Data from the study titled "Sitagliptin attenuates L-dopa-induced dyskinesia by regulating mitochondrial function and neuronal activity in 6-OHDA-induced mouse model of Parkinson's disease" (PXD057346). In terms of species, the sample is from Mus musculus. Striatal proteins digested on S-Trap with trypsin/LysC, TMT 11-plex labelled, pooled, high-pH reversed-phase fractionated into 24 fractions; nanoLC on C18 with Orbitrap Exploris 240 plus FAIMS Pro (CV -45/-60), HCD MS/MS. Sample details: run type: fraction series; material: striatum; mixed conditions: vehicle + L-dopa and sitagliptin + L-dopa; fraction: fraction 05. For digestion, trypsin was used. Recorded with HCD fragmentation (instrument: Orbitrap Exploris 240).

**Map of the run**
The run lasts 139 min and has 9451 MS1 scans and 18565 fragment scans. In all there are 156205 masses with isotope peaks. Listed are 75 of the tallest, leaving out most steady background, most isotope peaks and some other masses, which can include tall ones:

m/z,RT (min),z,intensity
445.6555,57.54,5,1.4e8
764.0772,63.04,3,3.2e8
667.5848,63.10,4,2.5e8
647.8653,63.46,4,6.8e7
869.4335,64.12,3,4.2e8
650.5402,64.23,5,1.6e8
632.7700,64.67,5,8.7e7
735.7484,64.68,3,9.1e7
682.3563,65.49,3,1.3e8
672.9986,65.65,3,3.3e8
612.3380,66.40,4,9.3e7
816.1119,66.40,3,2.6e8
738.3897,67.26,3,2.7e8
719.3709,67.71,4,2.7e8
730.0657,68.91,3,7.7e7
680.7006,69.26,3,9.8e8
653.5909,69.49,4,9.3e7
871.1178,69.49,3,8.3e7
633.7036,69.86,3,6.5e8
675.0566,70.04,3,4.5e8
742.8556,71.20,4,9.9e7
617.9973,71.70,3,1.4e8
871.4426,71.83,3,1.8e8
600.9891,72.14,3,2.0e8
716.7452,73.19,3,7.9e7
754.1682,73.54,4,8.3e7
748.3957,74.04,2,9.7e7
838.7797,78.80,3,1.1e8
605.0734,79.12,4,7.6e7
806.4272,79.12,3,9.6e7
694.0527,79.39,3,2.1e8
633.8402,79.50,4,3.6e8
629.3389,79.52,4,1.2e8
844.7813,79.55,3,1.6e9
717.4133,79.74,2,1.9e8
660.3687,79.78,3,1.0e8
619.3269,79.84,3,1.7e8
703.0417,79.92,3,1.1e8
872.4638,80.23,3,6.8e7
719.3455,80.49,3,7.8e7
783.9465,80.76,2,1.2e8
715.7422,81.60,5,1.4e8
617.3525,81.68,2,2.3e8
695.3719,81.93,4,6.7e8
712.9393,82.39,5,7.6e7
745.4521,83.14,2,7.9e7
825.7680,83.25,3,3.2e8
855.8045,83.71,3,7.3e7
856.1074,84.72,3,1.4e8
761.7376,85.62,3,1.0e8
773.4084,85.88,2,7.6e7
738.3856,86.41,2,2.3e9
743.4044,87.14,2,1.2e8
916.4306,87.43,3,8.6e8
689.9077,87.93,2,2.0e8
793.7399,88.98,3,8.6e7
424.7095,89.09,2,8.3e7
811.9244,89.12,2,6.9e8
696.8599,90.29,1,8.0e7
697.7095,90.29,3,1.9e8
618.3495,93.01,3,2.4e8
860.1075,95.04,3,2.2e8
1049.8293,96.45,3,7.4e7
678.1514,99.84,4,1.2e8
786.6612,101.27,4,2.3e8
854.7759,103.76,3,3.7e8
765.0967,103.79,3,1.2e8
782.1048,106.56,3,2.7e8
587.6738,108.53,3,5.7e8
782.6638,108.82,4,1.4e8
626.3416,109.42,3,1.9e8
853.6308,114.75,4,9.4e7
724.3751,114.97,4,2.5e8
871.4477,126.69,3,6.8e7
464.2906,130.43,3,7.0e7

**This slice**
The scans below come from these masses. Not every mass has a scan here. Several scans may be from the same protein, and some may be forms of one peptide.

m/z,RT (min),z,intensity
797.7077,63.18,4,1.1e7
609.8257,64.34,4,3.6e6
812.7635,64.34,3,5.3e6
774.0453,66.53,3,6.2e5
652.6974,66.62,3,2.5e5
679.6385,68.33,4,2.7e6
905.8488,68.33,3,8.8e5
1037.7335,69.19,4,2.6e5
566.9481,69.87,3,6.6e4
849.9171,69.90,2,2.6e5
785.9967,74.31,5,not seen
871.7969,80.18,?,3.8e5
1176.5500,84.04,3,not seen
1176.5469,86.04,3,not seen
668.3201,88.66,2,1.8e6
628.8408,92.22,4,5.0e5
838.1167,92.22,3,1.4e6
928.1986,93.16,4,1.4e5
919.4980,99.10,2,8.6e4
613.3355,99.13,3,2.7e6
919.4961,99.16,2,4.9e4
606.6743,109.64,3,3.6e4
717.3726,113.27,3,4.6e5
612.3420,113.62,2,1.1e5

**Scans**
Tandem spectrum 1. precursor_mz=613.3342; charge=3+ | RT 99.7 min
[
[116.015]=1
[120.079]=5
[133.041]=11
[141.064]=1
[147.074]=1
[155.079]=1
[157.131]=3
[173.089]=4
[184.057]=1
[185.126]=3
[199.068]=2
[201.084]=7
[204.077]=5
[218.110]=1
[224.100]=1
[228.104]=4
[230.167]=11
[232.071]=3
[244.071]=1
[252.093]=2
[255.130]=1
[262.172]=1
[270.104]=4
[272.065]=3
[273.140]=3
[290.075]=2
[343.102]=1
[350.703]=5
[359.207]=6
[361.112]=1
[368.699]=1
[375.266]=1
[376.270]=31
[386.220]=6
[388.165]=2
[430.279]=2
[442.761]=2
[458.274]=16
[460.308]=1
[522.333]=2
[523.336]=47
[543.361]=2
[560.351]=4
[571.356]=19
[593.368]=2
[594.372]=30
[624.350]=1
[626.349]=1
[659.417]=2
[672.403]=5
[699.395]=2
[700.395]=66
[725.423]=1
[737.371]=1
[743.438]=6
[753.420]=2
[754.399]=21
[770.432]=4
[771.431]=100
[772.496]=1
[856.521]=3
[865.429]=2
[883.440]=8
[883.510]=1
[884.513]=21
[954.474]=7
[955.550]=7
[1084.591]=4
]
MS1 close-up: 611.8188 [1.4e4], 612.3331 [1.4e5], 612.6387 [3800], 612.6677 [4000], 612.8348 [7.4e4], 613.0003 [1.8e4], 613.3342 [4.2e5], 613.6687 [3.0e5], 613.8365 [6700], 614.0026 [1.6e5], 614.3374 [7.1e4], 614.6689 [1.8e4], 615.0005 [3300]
Candidates:
1) (tmt)-EVIEAIAEC(cam)AFK(tmt) [confident, 99%]
From: 1-phosphatidylinositol 4,5-bisphosphate phosphodiesterase beta-1 (Plcb1, Q9Z1B3)
Assigned peaks: y1 = 376.270 | y2 = 523.336 | y2 2+ = 262.172 | y3 = 594.372 | y4 = 754.399 | y5 = 883.440 | y6 = 954.474 | b1 = 359.207 | b2 = 458.274 | b3 = 571.356 | b4 = 700.395 | b5 = 771.431 | b6 = 884.513 | b7 = 955.550 | b8 = 1084.591 | y4-NH3 = 737.371 | y5-H2O = 865.429 | b5-H2O = 753.420 | a2 = 430.279 | a3 = 543.361 | a4 = 672.403 | a5 = 743.438 | a6 = 856.521 | internal-AI-CO = 157.131 | internal-EA-CO = 173.089 | internal-AI = 185.126 | internal-EA = 201.084 | internal-C(cam)A-CO = 204.077 | internal-C(cam)A = 232.071 | internal-EC(cam)-H2O = 272.065 | internal-EC(cam) = 290.075 | internal-AEC(cam)-H2O = 343.102 | internal-AEC(cam) = 361.112 | imm. F = 120.079 | imm. C(cam) = 133.041 | whole tag = 230.167

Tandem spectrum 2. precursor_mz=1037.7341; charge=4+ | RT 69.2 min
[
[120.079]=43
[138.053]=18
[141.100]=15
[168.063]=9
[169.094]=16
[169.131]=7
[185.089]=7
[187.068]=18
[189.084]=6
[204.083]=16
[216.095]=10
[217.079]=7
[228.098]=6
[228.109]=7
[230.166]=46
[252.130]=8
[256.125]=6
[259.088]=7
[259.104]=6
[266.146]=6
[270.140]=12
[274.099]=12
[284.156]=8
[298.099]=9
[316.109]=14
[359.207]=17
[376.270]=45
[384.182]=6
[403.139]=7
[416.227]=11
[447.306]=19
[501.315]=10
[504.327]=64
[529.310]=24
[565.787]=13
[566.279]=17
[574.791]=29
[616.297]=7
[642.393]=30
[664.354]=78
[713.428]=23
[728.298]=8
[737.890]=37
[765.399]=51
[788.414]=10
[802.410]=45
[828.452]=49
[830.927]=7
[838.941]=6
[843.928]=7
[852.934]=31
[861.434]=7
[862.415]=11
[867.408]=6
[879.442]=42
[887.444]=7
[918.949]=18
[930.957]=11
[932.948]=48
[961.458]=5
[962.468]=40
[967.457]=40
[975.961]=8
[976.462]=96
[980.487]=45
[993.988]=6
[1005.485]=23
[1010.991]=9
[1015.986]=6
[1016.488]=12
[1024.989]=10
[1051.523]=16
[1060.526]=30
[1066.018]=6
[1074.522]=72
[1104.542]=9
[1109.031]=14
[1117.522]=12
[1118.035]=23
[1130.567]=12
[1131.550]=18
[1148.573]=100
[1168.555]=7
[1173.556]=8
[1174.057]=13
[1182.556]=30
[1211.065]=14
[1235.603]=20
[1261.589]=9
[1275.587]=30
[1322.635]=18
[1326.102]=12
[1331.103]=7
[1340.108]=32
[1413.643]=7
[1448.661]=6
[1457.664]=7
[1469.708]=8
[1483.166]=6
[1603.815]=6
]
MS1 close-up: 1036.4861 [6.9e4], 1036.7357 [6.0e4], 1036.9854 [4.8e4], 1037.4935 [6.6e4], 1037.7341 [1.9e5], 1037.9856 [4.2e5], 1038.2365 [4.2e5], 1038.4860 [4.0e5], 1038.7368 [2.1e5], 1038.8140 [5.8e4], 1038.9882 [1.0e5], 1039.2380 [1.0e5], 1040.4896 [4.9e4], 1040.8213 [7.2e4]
Candidates:
1) (tmt)-EGILADC(cam)EK(tmt)ETC(cam)SPVSEGEEFSSPATNTC(cam)GAK(tmt) [confident, 99%]
From: Solute carrier family 7 member 14 (Slc7a14, Q8BXR1)
Assigned peaks: y1 = 376.270 | y2 = 447.306 | y3 = 504.327 | y4 = 664.354 | y5 = 765.399 | y6 = 879.442 | y7 = 980.487 | y8 = 1051.523 | y9 = 1148.573 | y9 2+ = 574.791 | y10 = 1235.603 | y11 = 1322.635 | y12 = 1469.708 | b1 = 359.207 | b2 = 416.227 | b3 = 529.310 | b4 = 642.393 | b5 = 713.428 | b6 = 828.452 | b8 = 1117.522 | b9 2+ = 737.890 | b10 = 1603.815 | b10 2+ = 802.410 | b11 2+ = 852.934 | b12 2+ = 932.948 | b13 2+ = 976.462 | b14 2+ = 1024.989 | b15 2+ = 1074.522 | b16 2+ = 1118.035 | b17 2+ = 1182.556 | b18 2+ = 1211.065 | b19 2+ = 1275.587 | b20 2+ = 1340.108 | b21 2+ = 1413.643 | y6-H2O = 861.434 | y6-NH3 = 862.415 | y9-H2O = 1130.567 | y9-NH3 = 1131.550 | y9-H2O 2+ = 565.787 | y9-NH3 2+ = 566.279 | b11-H2O 2+ = 843.928 | b13-H2O 2+ = 967.457 | b14-H2O 2+ = 1015.986 | b15-NH3 2+ = 1066.018 | b16-H2O 2+ = 1109.031 | b17-H2O 2+ = 1173.556 | b20-H2O 2+ = 1331.103 | a3 = 501.315 | internal-PA-CO = 141.100 | internal-PA = 169.094 | internal-SP = 185.089 | internal-AD = 187.068 | internal-SE-CO = 189.084 | internal-TN = 216.095 | internal-SE = 217.079 | internal-PAT-H2O = 252.130 | internal-SPA = 256.125 | internal-EE = 259.088 | internal-SPV-H2O = 266.146 | internal-PAT = 270.140 | internal-SEG = 274.099 | internal-SPV = 284.156 | internal-EGE-H2O = 298.099 | internal-EGE = 316.109 | internal-PATN = 384.182 | internal-SEGE = 403.139 | imm. F = 120.079 | whole tag = 230.166 | b14-H2O 2+ isotope = 1016.488 | b17-H2O 2+ isotope = 1174.057

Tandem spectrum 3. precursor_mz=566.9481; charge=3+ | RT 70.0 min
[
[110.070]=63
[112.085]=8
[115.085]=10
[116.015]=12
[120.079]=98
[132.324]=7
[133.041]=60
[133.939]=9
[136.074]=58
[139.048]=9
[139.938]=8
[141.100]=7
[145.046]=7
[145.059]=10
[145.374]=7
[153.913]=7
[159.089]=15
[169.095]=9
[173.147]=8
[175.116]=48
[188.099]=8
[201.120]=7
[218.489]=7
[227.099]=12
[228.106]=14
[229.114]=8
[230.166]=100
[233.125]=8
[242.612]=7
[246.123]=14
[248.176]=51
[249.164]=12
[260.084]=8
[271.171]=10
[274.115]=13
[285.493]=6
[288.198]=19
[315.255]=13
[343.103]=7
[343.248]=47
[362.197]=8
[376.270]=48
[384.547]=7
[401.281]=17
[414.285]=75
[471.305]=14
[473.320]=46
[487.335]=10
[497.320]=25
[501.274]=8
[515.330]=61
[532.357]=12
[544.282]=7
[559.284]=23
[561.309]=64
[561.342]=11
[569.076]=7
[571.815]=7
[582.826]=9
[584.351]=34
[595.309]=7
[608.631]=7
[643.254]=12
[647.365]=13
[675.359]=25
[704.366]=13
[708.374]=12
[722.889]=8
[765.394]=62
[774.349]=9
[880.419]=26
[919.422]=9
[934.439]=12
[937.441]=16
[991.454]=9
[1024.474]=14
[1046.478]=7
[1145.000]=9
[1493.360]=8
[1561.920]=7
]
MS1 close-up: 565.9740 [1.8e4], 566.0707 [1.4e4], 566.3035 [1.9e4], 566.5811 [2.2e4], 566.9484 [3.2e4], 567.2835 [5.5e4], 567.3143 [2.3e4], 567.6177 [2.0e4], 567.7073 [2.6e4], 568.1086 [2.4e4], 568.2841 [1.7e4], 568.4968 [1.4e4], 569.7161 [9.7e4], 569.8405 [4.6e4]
Candidates:
1) (tmt)-IATC(cam)SGDGFC(cam)IIR [confident, 99%]
From: WD repeat domain 17 (Wdr17, E9Q271)
Assigned peaks: y1 = 175.116 | y2 = 288.198 | y3 = 401.281 | y4 = 561.309 | y5 = 708.374 | y6 = 765.394 | y7 = 880.419 | y8 = 937.441 | y9 = 1024.474 | b1 = 343.248 | b2 = 414.285 | b3 = 515.330 | b4 = 675.359 | b7 = 934.439 | b8 = 991.454 | y2-NH3 = 271.171 | y4-NH3 = 544.282 | b3-H2O = 497.320 | a1 = 315.255 | a3 = 487.335 | a4 = 647.365 | internal-SG = 145.059 | internal-C(cam)I-CO = 246.123 | internal-SGD = 260.084 | internal-C(cam)I = 274.115 | imm. R-NH3 = 112.085 | imm. F = 120.079 | imm. C(cam) = 133.041 | whole tag = 230.166

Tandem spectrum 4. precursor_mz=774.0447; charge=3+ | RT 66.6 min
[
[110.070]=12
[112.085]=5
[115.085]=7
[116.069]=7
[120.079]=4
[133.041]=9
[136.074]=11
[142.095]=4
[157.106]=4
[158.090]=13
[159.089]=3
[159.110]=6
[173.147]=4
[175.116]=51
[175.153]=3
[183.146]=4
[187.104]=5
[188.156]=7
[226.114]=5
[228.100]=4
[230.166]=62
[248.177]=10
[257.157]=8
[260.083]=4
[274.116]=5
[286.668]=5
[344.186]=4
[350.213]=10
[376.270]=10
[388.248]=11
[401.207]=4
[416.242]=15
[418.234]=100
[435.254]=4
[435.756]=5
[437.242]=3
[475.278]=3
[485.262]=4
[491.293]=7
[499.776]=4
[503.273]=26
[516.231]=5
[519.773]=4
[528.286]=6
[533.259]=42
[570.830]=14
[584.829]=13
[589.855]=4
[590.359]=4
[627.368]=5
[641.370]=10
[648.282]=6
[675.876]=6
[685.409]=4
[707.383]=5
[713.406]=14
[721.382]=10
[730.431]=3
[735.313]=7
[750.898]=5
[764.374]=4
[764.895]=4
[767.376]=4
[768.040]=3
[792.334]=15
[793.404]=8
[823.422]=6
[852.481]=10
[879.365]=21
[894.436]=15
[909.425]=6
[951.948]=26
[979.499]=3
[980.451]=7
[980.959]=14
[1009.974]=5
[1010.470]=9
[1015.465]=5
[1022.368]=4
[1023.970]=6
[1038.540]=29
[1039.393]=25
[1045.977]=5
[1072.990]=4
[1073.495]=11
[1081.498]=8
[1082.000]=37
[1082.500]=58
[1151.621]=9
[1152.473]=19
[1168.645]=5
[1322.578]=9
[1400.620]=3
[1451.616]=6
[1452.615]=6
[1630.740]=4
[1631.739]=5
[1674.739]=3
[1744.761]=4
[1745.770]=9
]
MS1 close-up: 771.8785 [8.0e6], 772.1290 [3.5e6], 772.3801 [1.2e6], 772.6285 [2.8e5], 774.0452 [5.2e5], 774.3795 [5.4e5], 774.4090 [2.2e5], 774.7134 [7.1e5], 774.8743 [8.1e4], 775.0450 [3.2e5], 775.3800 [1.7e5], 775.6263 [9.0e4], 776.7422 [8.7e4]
Candidates:
1) (tmt)-WSPLREGILC(cam)SGSDDGSVR [confident, 99%]
From: WD repeat domain 17 (Wdr17, E9Q271)
Assigned peaks: y1 = 175.116 | y4 = 418.234 | y5 = 533.259 | y6 = 648.282 | y7 = 735.313 | y8 = 792.334 | y9 = 879.365 | y10 = 1039.393 | y11 = 1152.473 | y13 = 1322.578 | y14 = 1451.616 | y17 2+ = 909.425 | b1 = 416.242 | b2 = 503.273 | b4 = 713.406 | b5 2+ = 435.254 | b6 2+ = 499.776 | b7 2+ = 528.286 | b8 = 1168.645 | b8 2+ = 584.829 | b9 2+ = 641.370 | b10 2+ = 721.382 | b11 2+ = 764.895 | b12 2+ = 793.404 | b14 2+ = 894.436 | b15 2+ = 951.948 | b16 2+ = 980.451 | b17 2+ = 1023.970 | y1-H2O = 157.106 | y1-NH3 = 158.090 | y2-NH3 = 257.157 | y3-NH3 = 344.186 | y4-NH3 = 401.207 | y5-NH3 = 516.231 | y10-NH3 = 1022.368 | b2-H2O = 485.262 | b5-NH3 = 852.481 | b7-NH3 = 1038.540 | b7-NH3 2+ = 519.773 | b8-NH3 = 1151.621 | b17-NH3 2+ = 1015.465 | a1 = 388.248 | a2 = 475.278 | a4 = 685.409 | parent-H2O 3+ = 768.040 | internal-SV-CO = 159.110 | internal-SV = 187.104 | internal-GSD = 260.083 | internal-LC(cam) = 274.116 | imm. R-NH3 = 112.085 | imm. C(cam) = 133.041 | imm. W = 159.089 | whole tag = 230.166 | b16 2+ isotope = 980.959 | y14 isotope = 1452.615

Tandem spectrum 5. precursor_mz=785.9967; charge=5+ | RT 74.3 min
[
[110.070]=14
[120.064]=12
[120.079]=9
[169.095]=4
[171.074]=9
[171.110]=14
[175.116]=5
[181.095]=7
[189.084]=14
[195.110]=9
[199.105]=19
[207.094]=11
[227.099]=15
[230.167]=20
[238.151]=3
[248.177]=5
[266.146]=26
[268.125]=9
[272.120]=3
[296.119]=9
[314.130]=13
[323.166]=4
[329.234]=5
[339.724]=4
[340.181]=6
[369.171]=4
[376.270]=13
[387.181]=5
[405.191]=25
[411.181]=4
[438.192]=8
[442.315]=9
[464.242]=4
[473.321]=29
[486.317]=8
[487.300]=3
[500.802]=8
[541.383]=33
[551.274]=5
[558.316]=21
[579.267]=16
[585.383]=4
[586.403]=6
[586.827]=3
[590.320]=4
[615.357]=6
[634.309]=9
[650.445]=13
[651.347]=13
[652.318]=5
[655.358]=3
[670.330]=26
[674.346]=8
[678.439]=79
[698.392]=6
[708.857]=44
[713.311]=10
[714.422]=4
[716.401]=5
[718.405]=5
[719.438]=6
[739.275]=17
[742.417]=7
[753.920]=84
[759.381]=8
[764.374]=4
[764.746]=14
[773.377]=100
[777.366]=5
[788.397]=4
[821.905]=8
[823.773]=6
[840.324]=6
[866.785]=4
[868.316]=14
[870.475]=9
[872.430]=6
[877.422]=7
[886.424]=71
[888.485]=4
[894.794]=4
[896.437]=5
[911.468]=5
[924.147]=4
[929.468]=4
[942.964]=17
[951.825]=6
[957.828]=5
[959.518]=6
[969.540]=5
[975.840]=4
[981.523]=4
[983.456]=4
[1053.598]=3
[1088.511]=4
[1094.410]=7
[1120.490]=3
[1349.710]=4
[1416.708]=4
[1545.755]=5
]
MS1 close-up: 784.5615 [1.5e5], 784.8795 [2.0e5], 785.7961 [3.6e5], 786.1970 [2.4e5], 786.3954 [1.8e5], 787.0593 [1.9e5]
Candidates:
1) (tmt)-VLVHPPQDGEDEPELVQK(tmt)ETATAPTDPPAPTST via the M+1 peak [fairly confident, 95%]
From: ATP-dependent Clp protease proteolytic subunit, mitochondrial (Clpp, O88696)
Assigned peaks: y1 = 120.064 | y2 = 207.094 | y4 = 405.191 | y7 = 670.330 | y10 = 983.456 | b1 = 329.234 | b2 = 442.315 | b3 = 541.383 | b4 = 678.439 | b4 2+ = 339.724 | b7 2+ = 500.802 | b8 2+ = 558.316 | b9 2+ = 586.827 | b10 2+ = 651.347 | b11 = 1416.708 | b11 2+ = 708.857 | b12 = 1545.755 | b12 2+ = 773.377 | b13 2+ = 821.905 | b14 2+ = 886.424 | b15 2+ = 942.964 | b18 3+ = 823.773 | b19 3+ = 866.785 | b21 3+ = 924.147 | b22 3+ = 957.828 | y2-H2O = 189.084 | y4-H2O = 387.181 | y7-H2O = 652.318 | b12-H2O 2+ = 764.374 | b14-H2O 2+ = 877.422 | a4 = 650.445 | internal-AP = 169.095 | internal-PT-CO = 171.110 | internal-PT-H2O = 181.095 | internal-PP = 195.110 | internal-PT = 199.105 | internal-EP = 227.099 | internal-PPA = 266.146 | internal-PTD-H2O = 296.119 | internal-PTD = 314.130 | internal-PPQ = 323.166 | internal-PEL = 340.181 | internal-PTDP = 411.181 | internal-PPQD = 438.192 | internal-PPAPT = 464.242 | internal-QK(tmt) = 486.317 | internal-K(tmt)E = 487.300 | internal-PPAPTS = 551.274 | internal-PTDPPA = 579.267 | internal-VQK(tmt) = 585.383 | internal-QK(tmt)E = 615.357 | internal-VQK(tmt)E = 714.422 | internal-QK(tmt)ET = 716.401 | imm. H = 110.070 | whole tag = 230.167

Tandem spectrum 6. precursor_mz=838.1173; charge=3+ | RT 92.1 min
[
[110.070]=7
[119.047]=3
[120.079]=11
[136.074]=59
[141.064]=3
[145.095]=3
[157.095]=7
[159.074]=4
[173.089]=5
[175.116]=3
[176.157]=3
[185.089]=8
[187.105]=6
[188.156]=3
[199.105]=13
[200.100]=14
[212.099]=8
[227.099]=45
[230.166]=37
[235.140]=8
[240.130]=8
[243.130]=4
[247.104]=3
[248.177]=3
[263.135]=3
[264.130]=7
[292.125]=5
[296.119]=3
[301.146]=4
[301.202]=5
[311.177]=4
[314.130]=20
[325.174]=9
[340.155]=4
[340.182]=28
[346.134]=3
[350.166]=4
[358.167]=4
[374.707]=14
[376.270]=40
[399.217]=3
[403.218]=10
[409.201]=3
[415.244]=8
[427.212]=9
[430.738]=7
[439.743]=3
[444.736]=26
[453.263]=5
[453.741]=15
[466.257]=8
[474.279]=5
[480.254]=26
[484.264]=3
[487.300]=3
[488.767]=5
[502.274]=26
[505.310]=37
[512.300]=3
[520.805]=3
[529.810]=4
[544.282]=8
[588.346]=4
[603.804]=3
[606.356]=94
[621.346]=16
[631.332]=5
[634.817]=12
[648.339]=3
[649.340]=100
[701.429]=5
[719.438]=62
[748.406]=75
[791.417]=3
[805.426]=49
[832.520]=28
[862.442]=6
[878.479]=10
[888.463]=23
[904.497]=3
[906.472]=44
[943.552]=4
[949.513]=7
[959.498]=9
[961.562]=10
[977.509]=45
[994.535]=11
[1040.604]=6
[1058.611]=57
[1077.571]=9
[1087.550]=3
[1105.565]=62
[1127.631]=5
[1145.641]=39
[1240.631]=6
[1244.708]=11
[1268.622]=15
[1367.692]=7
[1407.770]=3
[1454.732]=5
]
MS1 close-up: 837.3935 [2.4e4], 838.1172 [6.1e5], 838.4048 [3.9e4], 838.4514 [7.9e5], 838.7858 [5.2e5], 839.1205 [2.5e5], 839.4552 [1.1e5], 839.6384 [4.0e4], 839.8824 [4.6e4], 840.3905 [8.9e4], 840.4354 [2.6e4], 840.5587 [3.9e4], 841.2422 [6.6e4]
Candidates:
1) (tmt)-ANSFVGTAQYVSPELLTEK(tmt) [confident, 99%]
From: 3-phosphoinositide-dependent protein kinase 1 (Pdpk1, Q9Z2A0)
Assigned peaks: y1 = 376.270 | y2 = 505.310 | y3 = 606.356 | y4 = 719.438 | y5 = 832.520 | y6 = 961.562 | y7 = 1058.611 | y7 2+ = 529.810 | y8 = 1145.641 | y9 = 1244.708 | y10 = 1407.770 | b1 = 301.202 | b2 = 415.244 | b3 = 502.274 | b4 = 649.340 | b5 = 748.406 | b6 = 805.426 | b7 = 906.472 | b8 = 977.509 | b9 = 1105.565 | b10 = 1268.622 | b11 = 1367.692 | b12 = 1454.732 | y2-H2O = 487.300 | y3-H2O = 588.346 | y4-H2O = 701.429 | y6-H2O = 943.552 | y7-H2O = 1040.604 | y7-H2O 2+ = 520.805 | y8-H2O = 1127.631 | b3-H2O = 484.264 | b4-H2O = 631.332 | b7-H2O = 888.463 | b8-H2O = 959.498 | b9-H2O = 1087.550 | a3 = 474.279 | a4 = 621.346 | a7 = 878.479 | a8 = 949.513 | a9 = 1077.571 | a10 = 1240.631 | internal-GT-H2O = 141.064 | internal-TA-CO = 145.095 | internal-VG = 157.095 | internal-GT = 159.074 | internal-TA = 173.089 | internal-SP = 185.089 | internal-VS = 187.105 | internal-PE-CO = 199.105 | internal-AQ = 200.100 | internal-PE = 227.099 | internal-YV-CO = 235.140 | internal-EL = 243.130 | internal-YV = 263.135 | internal-QY-CO = 264.130 | internal-QY = 292.125 | internal-SPE-H2O = 296.119 | internal-TAQ = 301.146 | internal-SPE = 314.130 | internal-PEL = 340.182 | internal-YVS = 350.166 | internal-GTAQ = 358.167 | internal-SPEL = 427.212 | internal-PELL = 453.263 | imm. F = 120.079 | imm. Y = 136.074 | whole tag = 230.166

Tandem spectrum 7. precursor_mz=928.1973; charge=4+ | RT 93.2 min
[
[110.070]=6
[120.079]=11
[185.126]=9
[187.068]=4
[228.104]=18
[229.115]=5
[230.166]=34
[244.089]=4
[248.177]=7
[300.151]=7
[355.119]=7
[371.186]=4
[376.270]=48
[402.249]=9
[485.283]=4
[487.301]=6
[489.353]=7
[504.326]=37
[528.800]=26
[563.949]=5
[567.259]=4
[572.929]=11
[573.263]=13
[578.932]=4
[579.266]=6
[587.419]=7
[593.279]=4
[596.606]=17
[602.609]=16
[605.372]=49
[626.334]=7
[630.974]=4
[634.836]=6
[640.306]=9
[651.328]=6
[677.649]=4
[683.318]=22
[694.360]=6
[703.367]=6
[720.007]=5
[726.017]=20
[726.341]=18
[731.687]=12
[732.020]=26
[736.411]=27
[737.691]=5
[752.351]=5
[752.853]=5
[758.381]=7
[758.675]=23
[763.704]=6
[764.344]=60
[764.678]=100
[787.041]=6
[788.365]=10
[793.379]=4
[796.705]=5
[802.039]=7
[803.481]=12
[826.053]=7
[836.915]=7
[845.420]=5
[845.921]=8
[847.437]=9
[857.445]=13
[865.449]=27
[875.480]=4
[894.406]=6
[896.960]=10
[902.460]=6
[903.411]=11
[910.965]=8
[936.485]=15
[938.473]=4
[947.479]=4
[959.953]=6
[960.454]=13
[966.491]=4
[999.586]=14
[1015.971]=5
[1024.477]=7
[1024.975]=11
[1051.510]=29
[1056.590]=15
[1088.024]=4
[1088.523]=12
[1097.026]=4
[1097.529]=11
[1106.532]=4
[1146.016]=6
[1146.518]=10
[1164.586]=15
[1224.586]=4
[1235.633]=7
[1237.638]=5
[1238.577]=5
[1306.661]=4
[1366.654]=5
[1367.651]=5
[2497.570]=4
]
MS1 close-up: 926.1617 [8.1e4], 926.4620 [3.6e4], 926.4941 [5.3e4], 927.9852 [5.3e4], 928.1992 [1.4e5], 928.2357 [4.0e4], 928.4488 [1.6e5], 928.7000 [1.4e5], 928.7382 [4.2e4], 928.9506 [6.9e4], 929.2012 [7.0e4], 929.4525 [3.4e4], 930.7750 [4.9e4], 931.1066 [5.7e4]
Candidates:
1) (tmt)-K(tmt)SEPS(ph)SPDHGSSAIEQDLAALDAEMTQK(tmt) [leaning, 70%]
2) (tmt)-K(tmt)SEPSS(ph)PDHGSSAIEQDLAALDAEMTQK(tmt) [doubtful, 25%]
Positional isomers that this scan does not fully resolve.
From: 1-phosphatidylinositol 4,5-bisphosphate phosphodiesterase beta-1 (Plcb1, Q9Z1B3)
Assigned peaks under the best match: y1 = 376.270 | y2 = 504.326 | y3 = 605.372 | y4 = 736.411 | y5 = 865.449 | y6 = 936.485 | y7 = 1051.510 | y8 = 1164.586 | y9 = 1235.633 | y10 = 1306.661 | b1 = 587.419 | b3 = 803.481 | b3 2+ = 402.249 | b8 = 1366.654 | b9 2+ = 752.351 | b12 3+ = 578.932 | b13 2+ = 903.411 | b13 3+ = 602.609 | b14 2+ = 959.953 | b14 3+ = 640.306 | b15 2+ = 1024.477 | b15 3+ = 683.318 | b17 2+ = 1146.016 | b17 3+ = 764.344 | b18 3+ = 802.039 | y2-NH3 = 487.301 | y5-H2O = 847.437 | b5-H3PO4 2+ = 485.283 | b6-H3PO4 = 1056.590 | b6-H3PO4 2+ = 528.800 | b8-H3PO4 2+ = 634.836 | b9-H3PO4 2+ = 703.367 | b13-H2O 2+ = 894.406 | b14-H3PO4 2+ = 910.965 | b15-NH3 2+ = 1015.971 | b17-H3PO4 2+ = 1097.026 | internal-AI = 185.126 | internal-DA = 187.068 | internal-DL = 229.115 | internal-QD = 244.089 | internal-DLA = 300.151 | internal-IEQ = 371.186 | imm. H = 110.070 | whole tag = 230.166 | b12 3+ isotope = 579.266 | b9 2+ isotope = 752.853 | b17 3+ isotope = 764.678 | b14 2+ isotope = 960.454 | b15 2+ isotope = 1024.975 | b17 2+ isotope = 1146.518 | b8 isotope = 1367.651

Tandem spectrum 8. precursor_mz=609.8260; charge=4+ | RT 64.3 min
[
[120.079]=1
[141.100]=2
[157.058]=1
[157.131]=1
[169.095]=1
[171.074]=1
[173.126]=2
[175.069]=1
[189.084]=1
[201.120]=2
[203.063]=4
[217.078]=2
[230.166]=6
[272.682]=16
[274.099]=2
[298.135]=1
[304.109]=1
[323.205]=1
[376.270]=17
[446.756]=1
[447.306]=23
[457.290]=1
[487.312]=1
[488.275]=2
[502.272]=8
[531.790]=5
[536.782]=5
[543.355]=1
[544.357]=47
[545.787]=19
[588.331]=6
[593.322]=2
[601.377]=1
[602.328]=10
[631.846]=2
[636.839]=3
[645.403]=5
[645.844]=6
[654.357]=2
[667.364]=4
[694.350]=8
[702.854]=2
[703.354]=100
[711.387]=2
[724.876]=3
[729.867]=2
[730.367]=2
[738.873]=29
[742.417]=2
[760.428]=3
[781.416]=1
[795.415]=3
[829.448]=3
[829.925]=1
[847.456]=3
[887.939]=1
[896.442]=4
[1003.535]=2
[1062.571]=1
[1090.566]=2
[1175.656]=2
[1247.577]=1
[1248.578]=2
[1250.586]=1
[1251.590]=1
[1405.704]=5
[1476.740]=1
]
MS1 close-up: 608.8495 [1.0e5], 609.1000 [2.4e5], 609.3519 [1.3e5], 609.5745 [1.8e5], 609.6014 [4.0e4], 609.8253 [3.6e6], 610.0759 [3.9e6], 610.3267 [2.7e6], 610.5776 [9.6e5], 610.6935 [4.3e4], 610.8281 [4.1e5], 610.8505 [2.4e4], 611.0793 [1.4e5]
Candidates:
1) (tmt)-TRPGSFQSLSDALSDTPAK(tmt) [confident, 99%]
From: Spermatogenesis-defective protein 39 homolog (Vipas39, Q8BGQ1)
Assigned peaks: y1 = 376.270 | y2 = 447.306 | y3 = 544.357 | y3 2+ = 272.682 | y4 = 645.403 | y4 2+ = 323.205 | y5 = 760.428 | y6 = 847.456 | b2 = 487.312 | b7 = 1003.535 | b7 2+ = 502.272 | b8 = 1090.566 | b8 2+ = 545.787 | b9 2+ = 602.328 | b10 2+ = 645.844 | b11 = 1405.704 | b11 2+ = 703.354 | b12 = 1476.740 | b12 2+ = 738.873 | b13 2+ = 795.415 | b15 2+ = 896.442 | y5-H2O = 742.417 | y6-H2O = 829.448 | b5-NH3 = 711.387 | b8-H2O 2+ = 536.782 | b9-H2O 2+ = 593.322 | b10-H2O 2+ = 636.839 | b11-H2O 2+ = 694.350 | b12-H2O 2+ = 729.867 | b12-NH3 2+ = 730.367 | b14-H2O 2+ = 829.925 | a8 = 1062.571 | internal-PA-CO = 141.100 | internal-PA = 169.095 | internal-SL-CO = 173.126 | internal-SD-CO = 175.069 | internal-DT-CO = 189.084 | internal-SL = 201.120 | internal-SD = 203.063 | internal-DT = 217.078 | internal-SDA = 274.099 | internal-SDT = 304.109 | imm. F = 120.079 | whole tag = 230.166

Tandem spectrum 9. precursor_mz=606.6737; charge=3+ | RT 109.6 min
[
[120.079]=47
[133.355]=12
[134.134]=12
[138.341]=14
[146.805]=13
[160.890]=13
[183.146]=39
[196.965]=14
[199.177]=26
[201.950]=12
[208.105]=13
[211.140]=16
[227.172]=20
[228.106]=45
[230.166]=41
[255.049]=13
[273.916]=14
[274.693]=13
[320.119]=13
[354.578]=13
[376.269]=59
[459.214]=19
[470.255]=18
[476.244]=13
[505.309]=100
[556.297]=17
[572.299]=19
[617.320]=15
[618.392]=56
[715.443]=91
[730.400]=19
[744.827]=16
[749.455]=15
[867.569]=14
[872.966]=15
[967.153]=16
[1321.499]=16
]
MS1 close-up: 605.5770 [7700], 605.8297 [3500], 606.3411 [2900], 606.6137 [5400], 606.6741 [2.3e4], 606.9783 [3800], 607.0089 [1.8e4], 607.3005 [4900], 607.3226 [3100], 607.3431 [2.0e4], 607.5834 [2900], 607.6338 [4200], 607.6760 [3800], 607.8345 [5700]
Candidates:
1) LIFGDALLMEPLEK(tmt) [confident, 99%]
From: 1-phosphatidylinositol 4,5-bisphosphate phosphodiesterase beta-1 (Plcb1, Q9Z1B3)
Assigned peaks: y1 = 376.269 | y2 = 505.309 | y3 = 618.392 | y4 = 715.443 | b2 = 227.172 | b6 = 617.320 | b7 = 730.400 | a2 = 199.177 | internal-PL-CO = 183.146 | internal-PL = 211.140 | internal-FGD = 320.119 | imm. F = 120.079 | whole tag = 230.166

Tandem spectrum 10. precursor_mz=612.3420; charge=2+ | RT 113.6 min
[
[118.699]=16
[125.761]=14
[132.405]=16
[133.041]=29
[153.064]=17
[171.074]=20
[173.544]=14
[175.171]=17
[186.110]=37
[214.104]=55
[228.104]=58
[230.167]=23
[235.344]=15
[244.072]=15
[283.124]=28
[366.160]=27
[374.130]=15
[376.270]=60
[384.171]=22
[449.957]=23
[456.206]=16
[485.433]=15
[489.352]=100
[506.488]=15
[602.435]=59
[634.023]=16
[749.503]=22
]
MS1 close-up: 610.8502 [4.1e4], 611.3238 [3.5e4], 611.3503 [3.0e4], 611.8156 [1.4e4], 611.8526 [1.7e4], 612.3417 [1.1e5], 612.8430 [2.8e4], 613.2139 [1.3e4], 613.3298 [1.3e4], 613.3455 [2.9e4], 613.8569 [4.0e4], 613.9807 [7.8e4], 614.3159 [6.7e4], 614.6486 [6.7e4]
Candidates: unidentified

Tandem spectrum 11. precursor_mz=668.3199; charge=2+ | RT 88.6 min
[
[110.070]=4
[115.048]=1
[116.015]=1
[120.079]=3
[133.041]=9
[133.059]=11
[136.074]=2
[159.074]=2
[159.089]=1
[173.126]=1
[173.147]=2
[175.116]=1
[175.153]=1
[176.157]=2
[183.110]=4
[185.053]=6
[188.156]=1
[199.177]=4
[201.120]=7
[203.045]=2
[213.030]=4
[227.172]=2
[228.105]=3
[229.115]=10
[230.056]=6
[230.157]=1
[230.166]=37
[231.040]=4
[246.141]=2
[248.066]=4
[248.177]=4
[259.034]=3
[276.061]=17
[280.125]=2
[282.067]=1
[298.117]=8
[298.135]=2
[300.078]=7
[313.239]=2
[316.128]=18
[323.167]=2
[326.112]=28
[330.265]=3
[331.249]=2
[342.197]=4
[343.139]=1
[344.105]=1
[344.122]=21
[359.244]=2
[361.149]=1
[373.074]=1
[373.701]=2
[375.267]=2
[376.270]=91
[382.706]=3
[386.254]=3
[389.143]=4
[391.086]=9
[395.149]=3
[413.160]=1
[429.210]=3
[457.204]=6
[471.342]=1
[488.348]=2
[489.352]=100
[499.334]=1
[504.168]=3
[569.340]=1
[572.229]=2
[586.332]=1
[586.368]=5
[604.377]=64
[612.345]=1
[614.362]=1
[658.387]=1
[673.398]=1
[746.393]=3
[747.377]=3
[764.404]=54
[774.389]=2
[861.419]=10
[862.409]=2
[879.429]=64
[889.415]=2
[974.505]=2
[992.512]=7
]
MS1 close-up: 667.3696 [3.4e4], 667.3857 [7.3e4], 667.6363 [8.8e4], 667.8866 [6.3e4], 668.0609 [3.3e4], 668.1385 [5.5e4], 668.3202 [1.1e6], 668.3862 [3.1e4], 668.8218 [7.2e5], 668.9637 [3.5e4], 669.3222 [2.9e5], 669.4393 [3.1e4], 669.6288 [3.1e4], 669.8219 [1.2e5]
Candidates: unidentified

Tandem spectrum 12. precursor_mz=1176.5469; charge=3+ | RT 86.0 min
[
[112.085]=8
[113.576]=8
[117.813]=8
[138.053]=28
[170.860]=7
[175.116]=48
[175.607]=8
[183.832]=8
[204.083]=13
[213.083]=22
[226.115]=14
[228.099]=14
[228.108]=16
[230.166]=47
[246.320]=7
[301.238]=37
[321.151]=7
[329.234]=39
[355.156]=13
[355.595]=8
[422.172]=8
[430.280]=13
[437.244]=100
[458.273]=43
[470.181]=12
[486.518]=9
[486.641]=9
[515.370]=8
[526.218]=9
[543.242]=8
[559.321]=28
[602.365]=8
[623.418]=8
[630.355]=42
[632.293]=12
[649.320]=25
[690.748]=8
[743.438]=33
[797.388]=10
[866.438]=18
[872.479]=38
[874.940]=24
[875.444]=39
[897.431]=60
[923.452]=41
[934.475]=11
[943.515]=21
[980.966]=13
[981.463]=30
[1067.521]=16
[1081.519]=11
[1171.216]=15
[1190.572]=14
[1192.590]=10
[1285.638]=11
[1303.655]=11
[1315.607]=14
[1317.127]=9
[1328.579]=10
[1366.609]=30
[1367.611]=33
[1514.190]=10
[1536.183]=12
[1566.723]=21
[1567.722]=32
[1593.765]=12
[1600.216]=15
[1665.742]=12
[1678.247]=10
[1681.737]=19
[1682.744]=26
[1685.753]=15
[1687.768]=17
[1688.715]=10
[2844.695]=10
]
Candidates:
1) (tmt)-VETALEAC(cam)SLPSSRN(deam)DSIPQEDFTPDVYR via the M+1 peak [fairly confident, 90%]
From: 1-phosphatidylinositol 4,5-bisphosphate phosphodiesterase beta-1 (Plcb1, Q9Z1B3)
Assigned peaks: y1 = 175.116 | y3 = 437.244 | y5 = 649.320 | y7 = 897.431 | y11 = 1366.609 | y13 = 1566.723 | y14 = 1681.737 | b1 = 329.234 | b2 = 458.273 | b3 = 559.321 | b4 = 630.355 | b5 = 743.438 | b6 = 872.479 | b7 = 943.515 | b9 = 1190.572 | b10 = 1303.655 | b15 2+ = 923.452 | b16 2+ = 980.966 | b22 2+ = 1315.607 | y2-NH3 = 321.151 | y5-NH3 = 632.293 | b10-H2O = 1285.638 | a1 = 301.238 | a2 = 430.280 | a4 = 602.365 | internal-PD = 213.083 | internal-PQ = 226.115 | internal-PQE = 355.156 | internal-PQED = 470.181 | internal-PSSRN(deam) = 543.242 | imm. R-NH3 = 112.085 | whole tag = 230.166 | b16 2+ isotope = 981.463 | y11 isotope = 1367.611 | y13 isotope = 1567.722 | y14 isotope = 1682.744

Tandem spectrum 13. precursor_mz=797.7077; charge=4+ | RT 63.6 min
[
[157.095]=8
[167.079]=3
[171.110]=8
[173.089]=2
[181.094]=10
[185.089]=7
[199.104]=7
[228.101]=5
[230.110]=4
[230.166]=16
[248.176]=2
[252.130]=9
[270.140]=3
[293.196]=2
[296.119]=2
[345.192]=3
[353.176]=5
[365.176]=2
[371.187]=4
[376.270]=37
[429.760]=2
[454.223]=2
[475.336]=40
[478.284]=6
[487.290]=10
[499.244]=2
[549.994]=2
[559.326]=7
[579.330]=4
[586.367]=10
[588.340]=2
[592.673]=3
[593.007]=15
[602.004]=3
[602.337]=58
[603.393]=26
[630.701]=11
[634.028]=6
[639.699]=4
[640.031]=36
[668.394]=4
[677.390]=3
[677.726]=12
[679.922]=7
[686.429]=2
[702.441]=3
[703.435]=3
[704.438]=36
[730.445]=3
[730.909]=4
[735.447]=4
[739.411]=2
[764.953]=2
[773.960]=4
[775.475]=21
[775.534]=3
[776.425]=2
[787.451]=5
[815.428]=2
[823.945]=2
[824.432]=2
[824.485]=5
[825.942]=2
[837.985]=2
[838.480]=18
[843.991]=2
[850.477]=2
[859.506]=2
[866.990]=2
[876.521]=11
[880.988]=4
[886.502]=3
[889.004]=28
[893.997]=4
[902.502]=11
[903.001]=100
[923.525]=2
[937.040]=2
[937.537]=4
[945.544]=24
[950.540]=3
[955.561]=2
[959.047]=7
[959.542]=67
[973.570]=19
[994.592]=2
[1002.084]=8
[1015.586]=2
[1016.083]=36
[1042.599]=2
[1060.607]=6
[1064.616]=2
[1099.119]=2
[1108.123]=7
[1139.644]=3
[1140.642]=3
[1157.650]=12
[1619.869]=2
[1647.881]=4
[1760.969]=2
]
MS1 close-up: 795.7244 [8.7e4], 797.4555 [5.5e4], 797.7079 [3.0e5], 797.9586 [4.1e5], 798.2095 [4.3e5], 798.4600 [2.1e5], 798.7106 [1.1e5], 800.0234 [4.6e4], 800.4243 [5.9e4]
Candidates:
1) (tmt)-DK(tmt)LGK(tmt)ETSEELLPSPTATQVK(tmt) [confident, 99%]
From: NADH dehydrogenase [ubiquinone] 1 alpha subcomplex assembly factor 2 (Ndufaf2, Q59J78)
Assigned peaks: y1 = 376.270 | y2 = 475.336 | y3 = 603.393 | y4 = 704.438 | y5 = 775.475 | y6 = 876.521 | y7 = 973.570 | y7 2+ = 487.290 | y8 = 1060.607 | y9 = 1157.650 | y9 2+ = 579.330 | b1 = 345.192 | b2 = 702.441 | b6 2+ = 679.922 | b7 2+ = 730.445 | b8 2+ = 773.960 | b9 2+ = 838.480 | b9 3+ = 559.326 | b10 2+ = 903.001 | b10 3+ = 602.337 | b11 2+ = 959.542 | b11 3+ = 640.031 | b12 2+ = 1016.083 | b12 3+ = 677.726 | b13 2+ = 1064.616 | b14 2+ = 1108.123 | y3-NH3 = 586.367 | y4-H2O = 686.429 | y6-H2O 2+ = 429.760 | y7-H2O = 955.561 | y7-H2O 2+ = 478.284 | y8-H2O = 1042.599 | y9-H2O = 1139.644 | b8-H2O 2+ = 764.953 | b10-H2O 2+ = 893.997 | b11-H2O 2+ = 950.540 | b14-H2O 2+ = 1099.119 | internal-PS-CO = 157.095 | internal-PS-H2O = 167.079 | internal-LG = 171.110 | internal-TA = 173.089 | internal-PT-H2O = 181.094 | internal-PS = 185.089 | internal-PT = 199.104 | internal-TQ = 230.110 | internal-PTA-H2O = 252.130 | internal-PTA = 270.140 | internal-PTAT = 371.187 | internal-PSPTA = 454.223 | internal-PTATQ = 499.244 | whole tag = 230.166 | y9-H2O isotope = 1140.642

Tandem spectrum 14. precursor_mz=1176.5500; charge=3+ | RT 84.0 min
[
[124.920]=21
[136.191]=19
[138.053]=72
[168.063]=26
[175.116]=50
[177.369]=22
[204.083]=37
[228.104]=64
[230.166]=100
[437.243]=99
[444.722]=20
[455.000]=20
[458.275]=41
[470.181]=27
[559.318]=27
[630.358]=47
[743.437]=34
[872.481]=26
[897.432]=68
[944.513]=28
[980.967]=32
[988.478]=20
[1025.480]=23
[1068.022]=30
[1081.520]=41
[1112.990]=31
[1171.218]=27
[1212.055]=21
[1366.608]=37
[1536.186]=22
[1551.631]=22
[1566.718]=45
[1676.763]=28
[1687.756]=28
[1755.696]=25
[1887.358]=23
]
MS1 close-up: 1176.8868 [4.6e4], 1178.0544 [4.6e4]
Candidates:
1) (tmt)-VETALEAC(cam)SLPSSRN(deam)DSIPQEDFTPDVYR via the M+1 peak [fairly confident, 85%]
From: 1-phosphatidylinositol 4,5-bisphosphate phosphodiesterase beta-1 (Plcb1, Q9Z1B3)
Assigned peaks: y1 = 175.116 | y3 = 437.243 | y7 = 897.432 | y11 = 1366.608 | y13 = 1566.718 | b2 = 458.275 | b3 = 559.318 | b4 = 630.358 | b5 = 743.437 | b6 = 872.481 | b16 2+ = 980.967 | b28 2+ = 1676.763 | internal-PQED = 470.181 | whole tag = 230.166

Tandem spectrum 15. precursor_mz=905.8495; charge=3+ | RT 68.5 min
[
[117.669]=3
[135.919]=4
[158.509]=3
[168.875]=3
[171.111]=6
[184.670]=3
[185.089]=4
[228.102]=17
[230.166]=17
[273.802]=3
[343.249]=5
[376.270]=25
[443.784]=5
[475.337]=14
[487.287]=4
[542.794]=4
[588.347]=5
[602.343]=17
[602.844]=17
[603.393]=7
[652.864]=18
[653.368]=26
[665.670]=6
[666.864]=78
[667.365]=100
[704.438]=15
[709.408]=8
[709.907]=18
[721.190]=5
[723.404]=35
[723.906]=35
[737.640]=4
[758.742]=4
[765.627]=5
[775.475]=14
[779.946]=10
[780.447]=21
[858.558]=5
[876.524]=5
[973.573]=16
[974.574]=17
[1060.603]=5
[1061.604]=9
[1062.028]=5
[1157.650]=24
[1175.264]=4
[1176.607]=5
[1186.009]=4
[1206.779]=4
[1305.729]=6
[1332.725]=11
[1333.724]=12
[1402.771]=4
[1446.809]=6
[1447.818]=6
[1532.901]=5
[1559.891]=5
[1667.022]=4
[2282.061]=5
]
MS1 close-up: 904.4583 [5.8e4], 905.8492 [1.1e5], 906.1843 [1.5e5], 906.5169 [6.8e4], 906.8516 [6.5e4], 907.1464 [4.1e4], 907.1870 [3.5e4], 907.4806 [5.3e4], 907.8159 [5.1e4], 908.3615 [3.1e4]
Against scan 13, the neutral mass is about 472.28 Da lighter. Recurring here: that scan's y3, y4, y5, y6, y7, y7 2+, y8 and y9. Shifted by that mass, divided by the ion's charge: that scan's b6 2+ to 443.784 (b4 2+ here), b9 2+ to 602.343 (b7 2+ here), b10 2+ to 666.864 (b8 2+ here), b11 2+ to 723.404 (b9 2+ here), b12 2+ to 779.946 (b10 2+ here).
Candidates:
1) (tmt)-LGK(tmt)ETSEELLPSPTATQVK(tmt) [confident, 99%]
From: NADH dehydrogenase [ubiquinone] 1 alpha subcomplex assembly factor 2 (Ndufaf2, Q59J78)
Assigned peaks: y1 = 376.270 | y2 = 475.337 | y3 = 603.393 | y4 = 704.438 | y5 = 775.475 | y6 = 876.524 | y7 = 973.573 | y7 2+ = 487.287 | y8 = 1060.603 | y9 = 1157.650 | b1 = 343.249 | b4 2+ = 443.784 | b7 2+ = 602.343 | b8 = 1332.725 | b8 2+ = 666.864 | b9 2+ = 723.404 | b10 2+ = 779.946 | internal-K(tmt)ET = 588.347 | whole tag = 230.166 | b7 2+ isotope = 602.844 | b8 2+ isotope = 667.365 | b9 2+ isotope = 723.906 | y7 isotope = 974.574 | b8 isotope = 1333.724

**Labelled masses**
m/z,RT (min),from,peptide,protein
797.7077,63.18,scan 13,(tmt)-DK(tmt)LGK(tmt)ETSEELLPSPTATQVK(tmt),Ndufaf2
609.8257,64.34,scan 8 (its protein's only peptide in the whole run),(tmt)-TRPGSFQSLSDALSDTPAK(tmt),Vipas39 (rests on one peptide)
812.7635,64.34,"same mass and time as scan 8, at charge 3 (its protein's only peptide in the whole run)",(tmt)-TRPGSFQSLSDALSDTPAK(tmt),Vipas39 (rests on one peptide)
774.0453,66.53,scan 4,(tmt)-WSPLREGILC(cam)SGSDDGSVR,Wdr17
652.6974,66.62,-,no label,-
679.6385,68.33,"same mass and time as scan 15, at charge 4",(tmt)-LGK(tmt)ETSEELLPSPTATQVK(tmt),Ndufaf2
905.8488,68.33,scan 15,(tmt)-LGK(tmt)ETSEELLPSPTATQVK(tmt),Ndufaf2
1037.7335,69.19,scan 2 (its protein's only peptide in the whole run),(tmt)-EGILADC(cam)EK(tmt)ETC(cam)SPVSEGEEFSSPATNTC(cam)GAK(tmt),Slc7a14 (rests on one peptide)
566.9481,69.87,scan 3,(tmt)-IATC(cam)SGDGFC(cam)IIR,Wdr17
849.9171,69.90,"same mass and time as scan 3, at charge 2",(tmt)-IATC(cam)SGDGFC(cam)IIR,Wdr17
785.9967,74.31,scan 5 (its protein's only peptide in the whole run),(tmt)-VLVHPPQDGEDEPELVQK(tmt)ETATAPTDPPAPTST via the M+1 peak,Clpp (rests on one peptide)
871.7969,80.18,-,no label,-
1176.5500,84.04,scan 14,(tmt)-VETALEAC(cam)SLPSSRN(deam)DSIPQEDFTPDVYR via the M+1 peak,Plcb1
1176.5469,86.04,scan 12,(tmt)-VETALEAC(cam)SLPSSRN(deam)DSIPQEDFTPDVYR via the M+1 peak,Plcb1
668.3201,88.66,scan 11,no label,-
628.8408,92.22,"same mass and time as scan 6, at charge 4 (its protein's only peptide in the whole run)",(tmt)-ANSFVGTAQYVSPELLTEK(tmt),Pdpk1 (rests on one peptide)
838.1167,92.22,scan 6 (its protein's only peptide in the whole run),(tmt)-ANSFVGTAQYVSPELLTEK(tmt),Pdpk1 (rests on one peptide)
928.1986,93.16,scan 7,(tmt)-K(tmt)SEPS(ph)SPDHGSSAIEQDLAALDAEMTQK(tmt) (site uncertain),Plcb1
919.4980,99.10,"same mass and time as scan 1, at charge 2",(tmt)-EVIEAIAEC(cam)AFK(tmt),Plcb1
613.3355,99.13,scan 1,(tmt)-EVIEAIAEC(cam)AFK(tmt),Plcb1
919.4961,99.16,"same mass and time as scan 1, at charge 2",(tmt)-EVIEAIAEC(cam)AFK(tmt),Plcb1
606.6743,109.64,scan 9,LIFGDALLMEPLEK(tmt),Plcb1
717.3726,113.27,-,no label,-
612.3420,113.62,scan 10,no label,-

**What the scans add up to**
- Scans 1, 7, 9, 12 and 14: 4 peptides of 1-phosphatidylinositol 4,5-bisphosphate phosphodiesterase beta-1 (Plcb1, Q9Z1B3). These scans cover residues 185-213, 390-401, 430-443 and 977-1004 of its 1216 residues.
- Scans 3 and 4: 2 peptides of WD repeat domain 17 (Wdr17, E9Q271). These scans cover residues 496-508 and 574-592 of its 1322 residues.
- Scans 13 and 15: 2 peptides of NADH dehydrogenase [ubiquinone] 1 alpha subcomplex assembly factor 2 (Ndufaf2, Q59J78). These scans cover residues 109-129 of its 168 residues.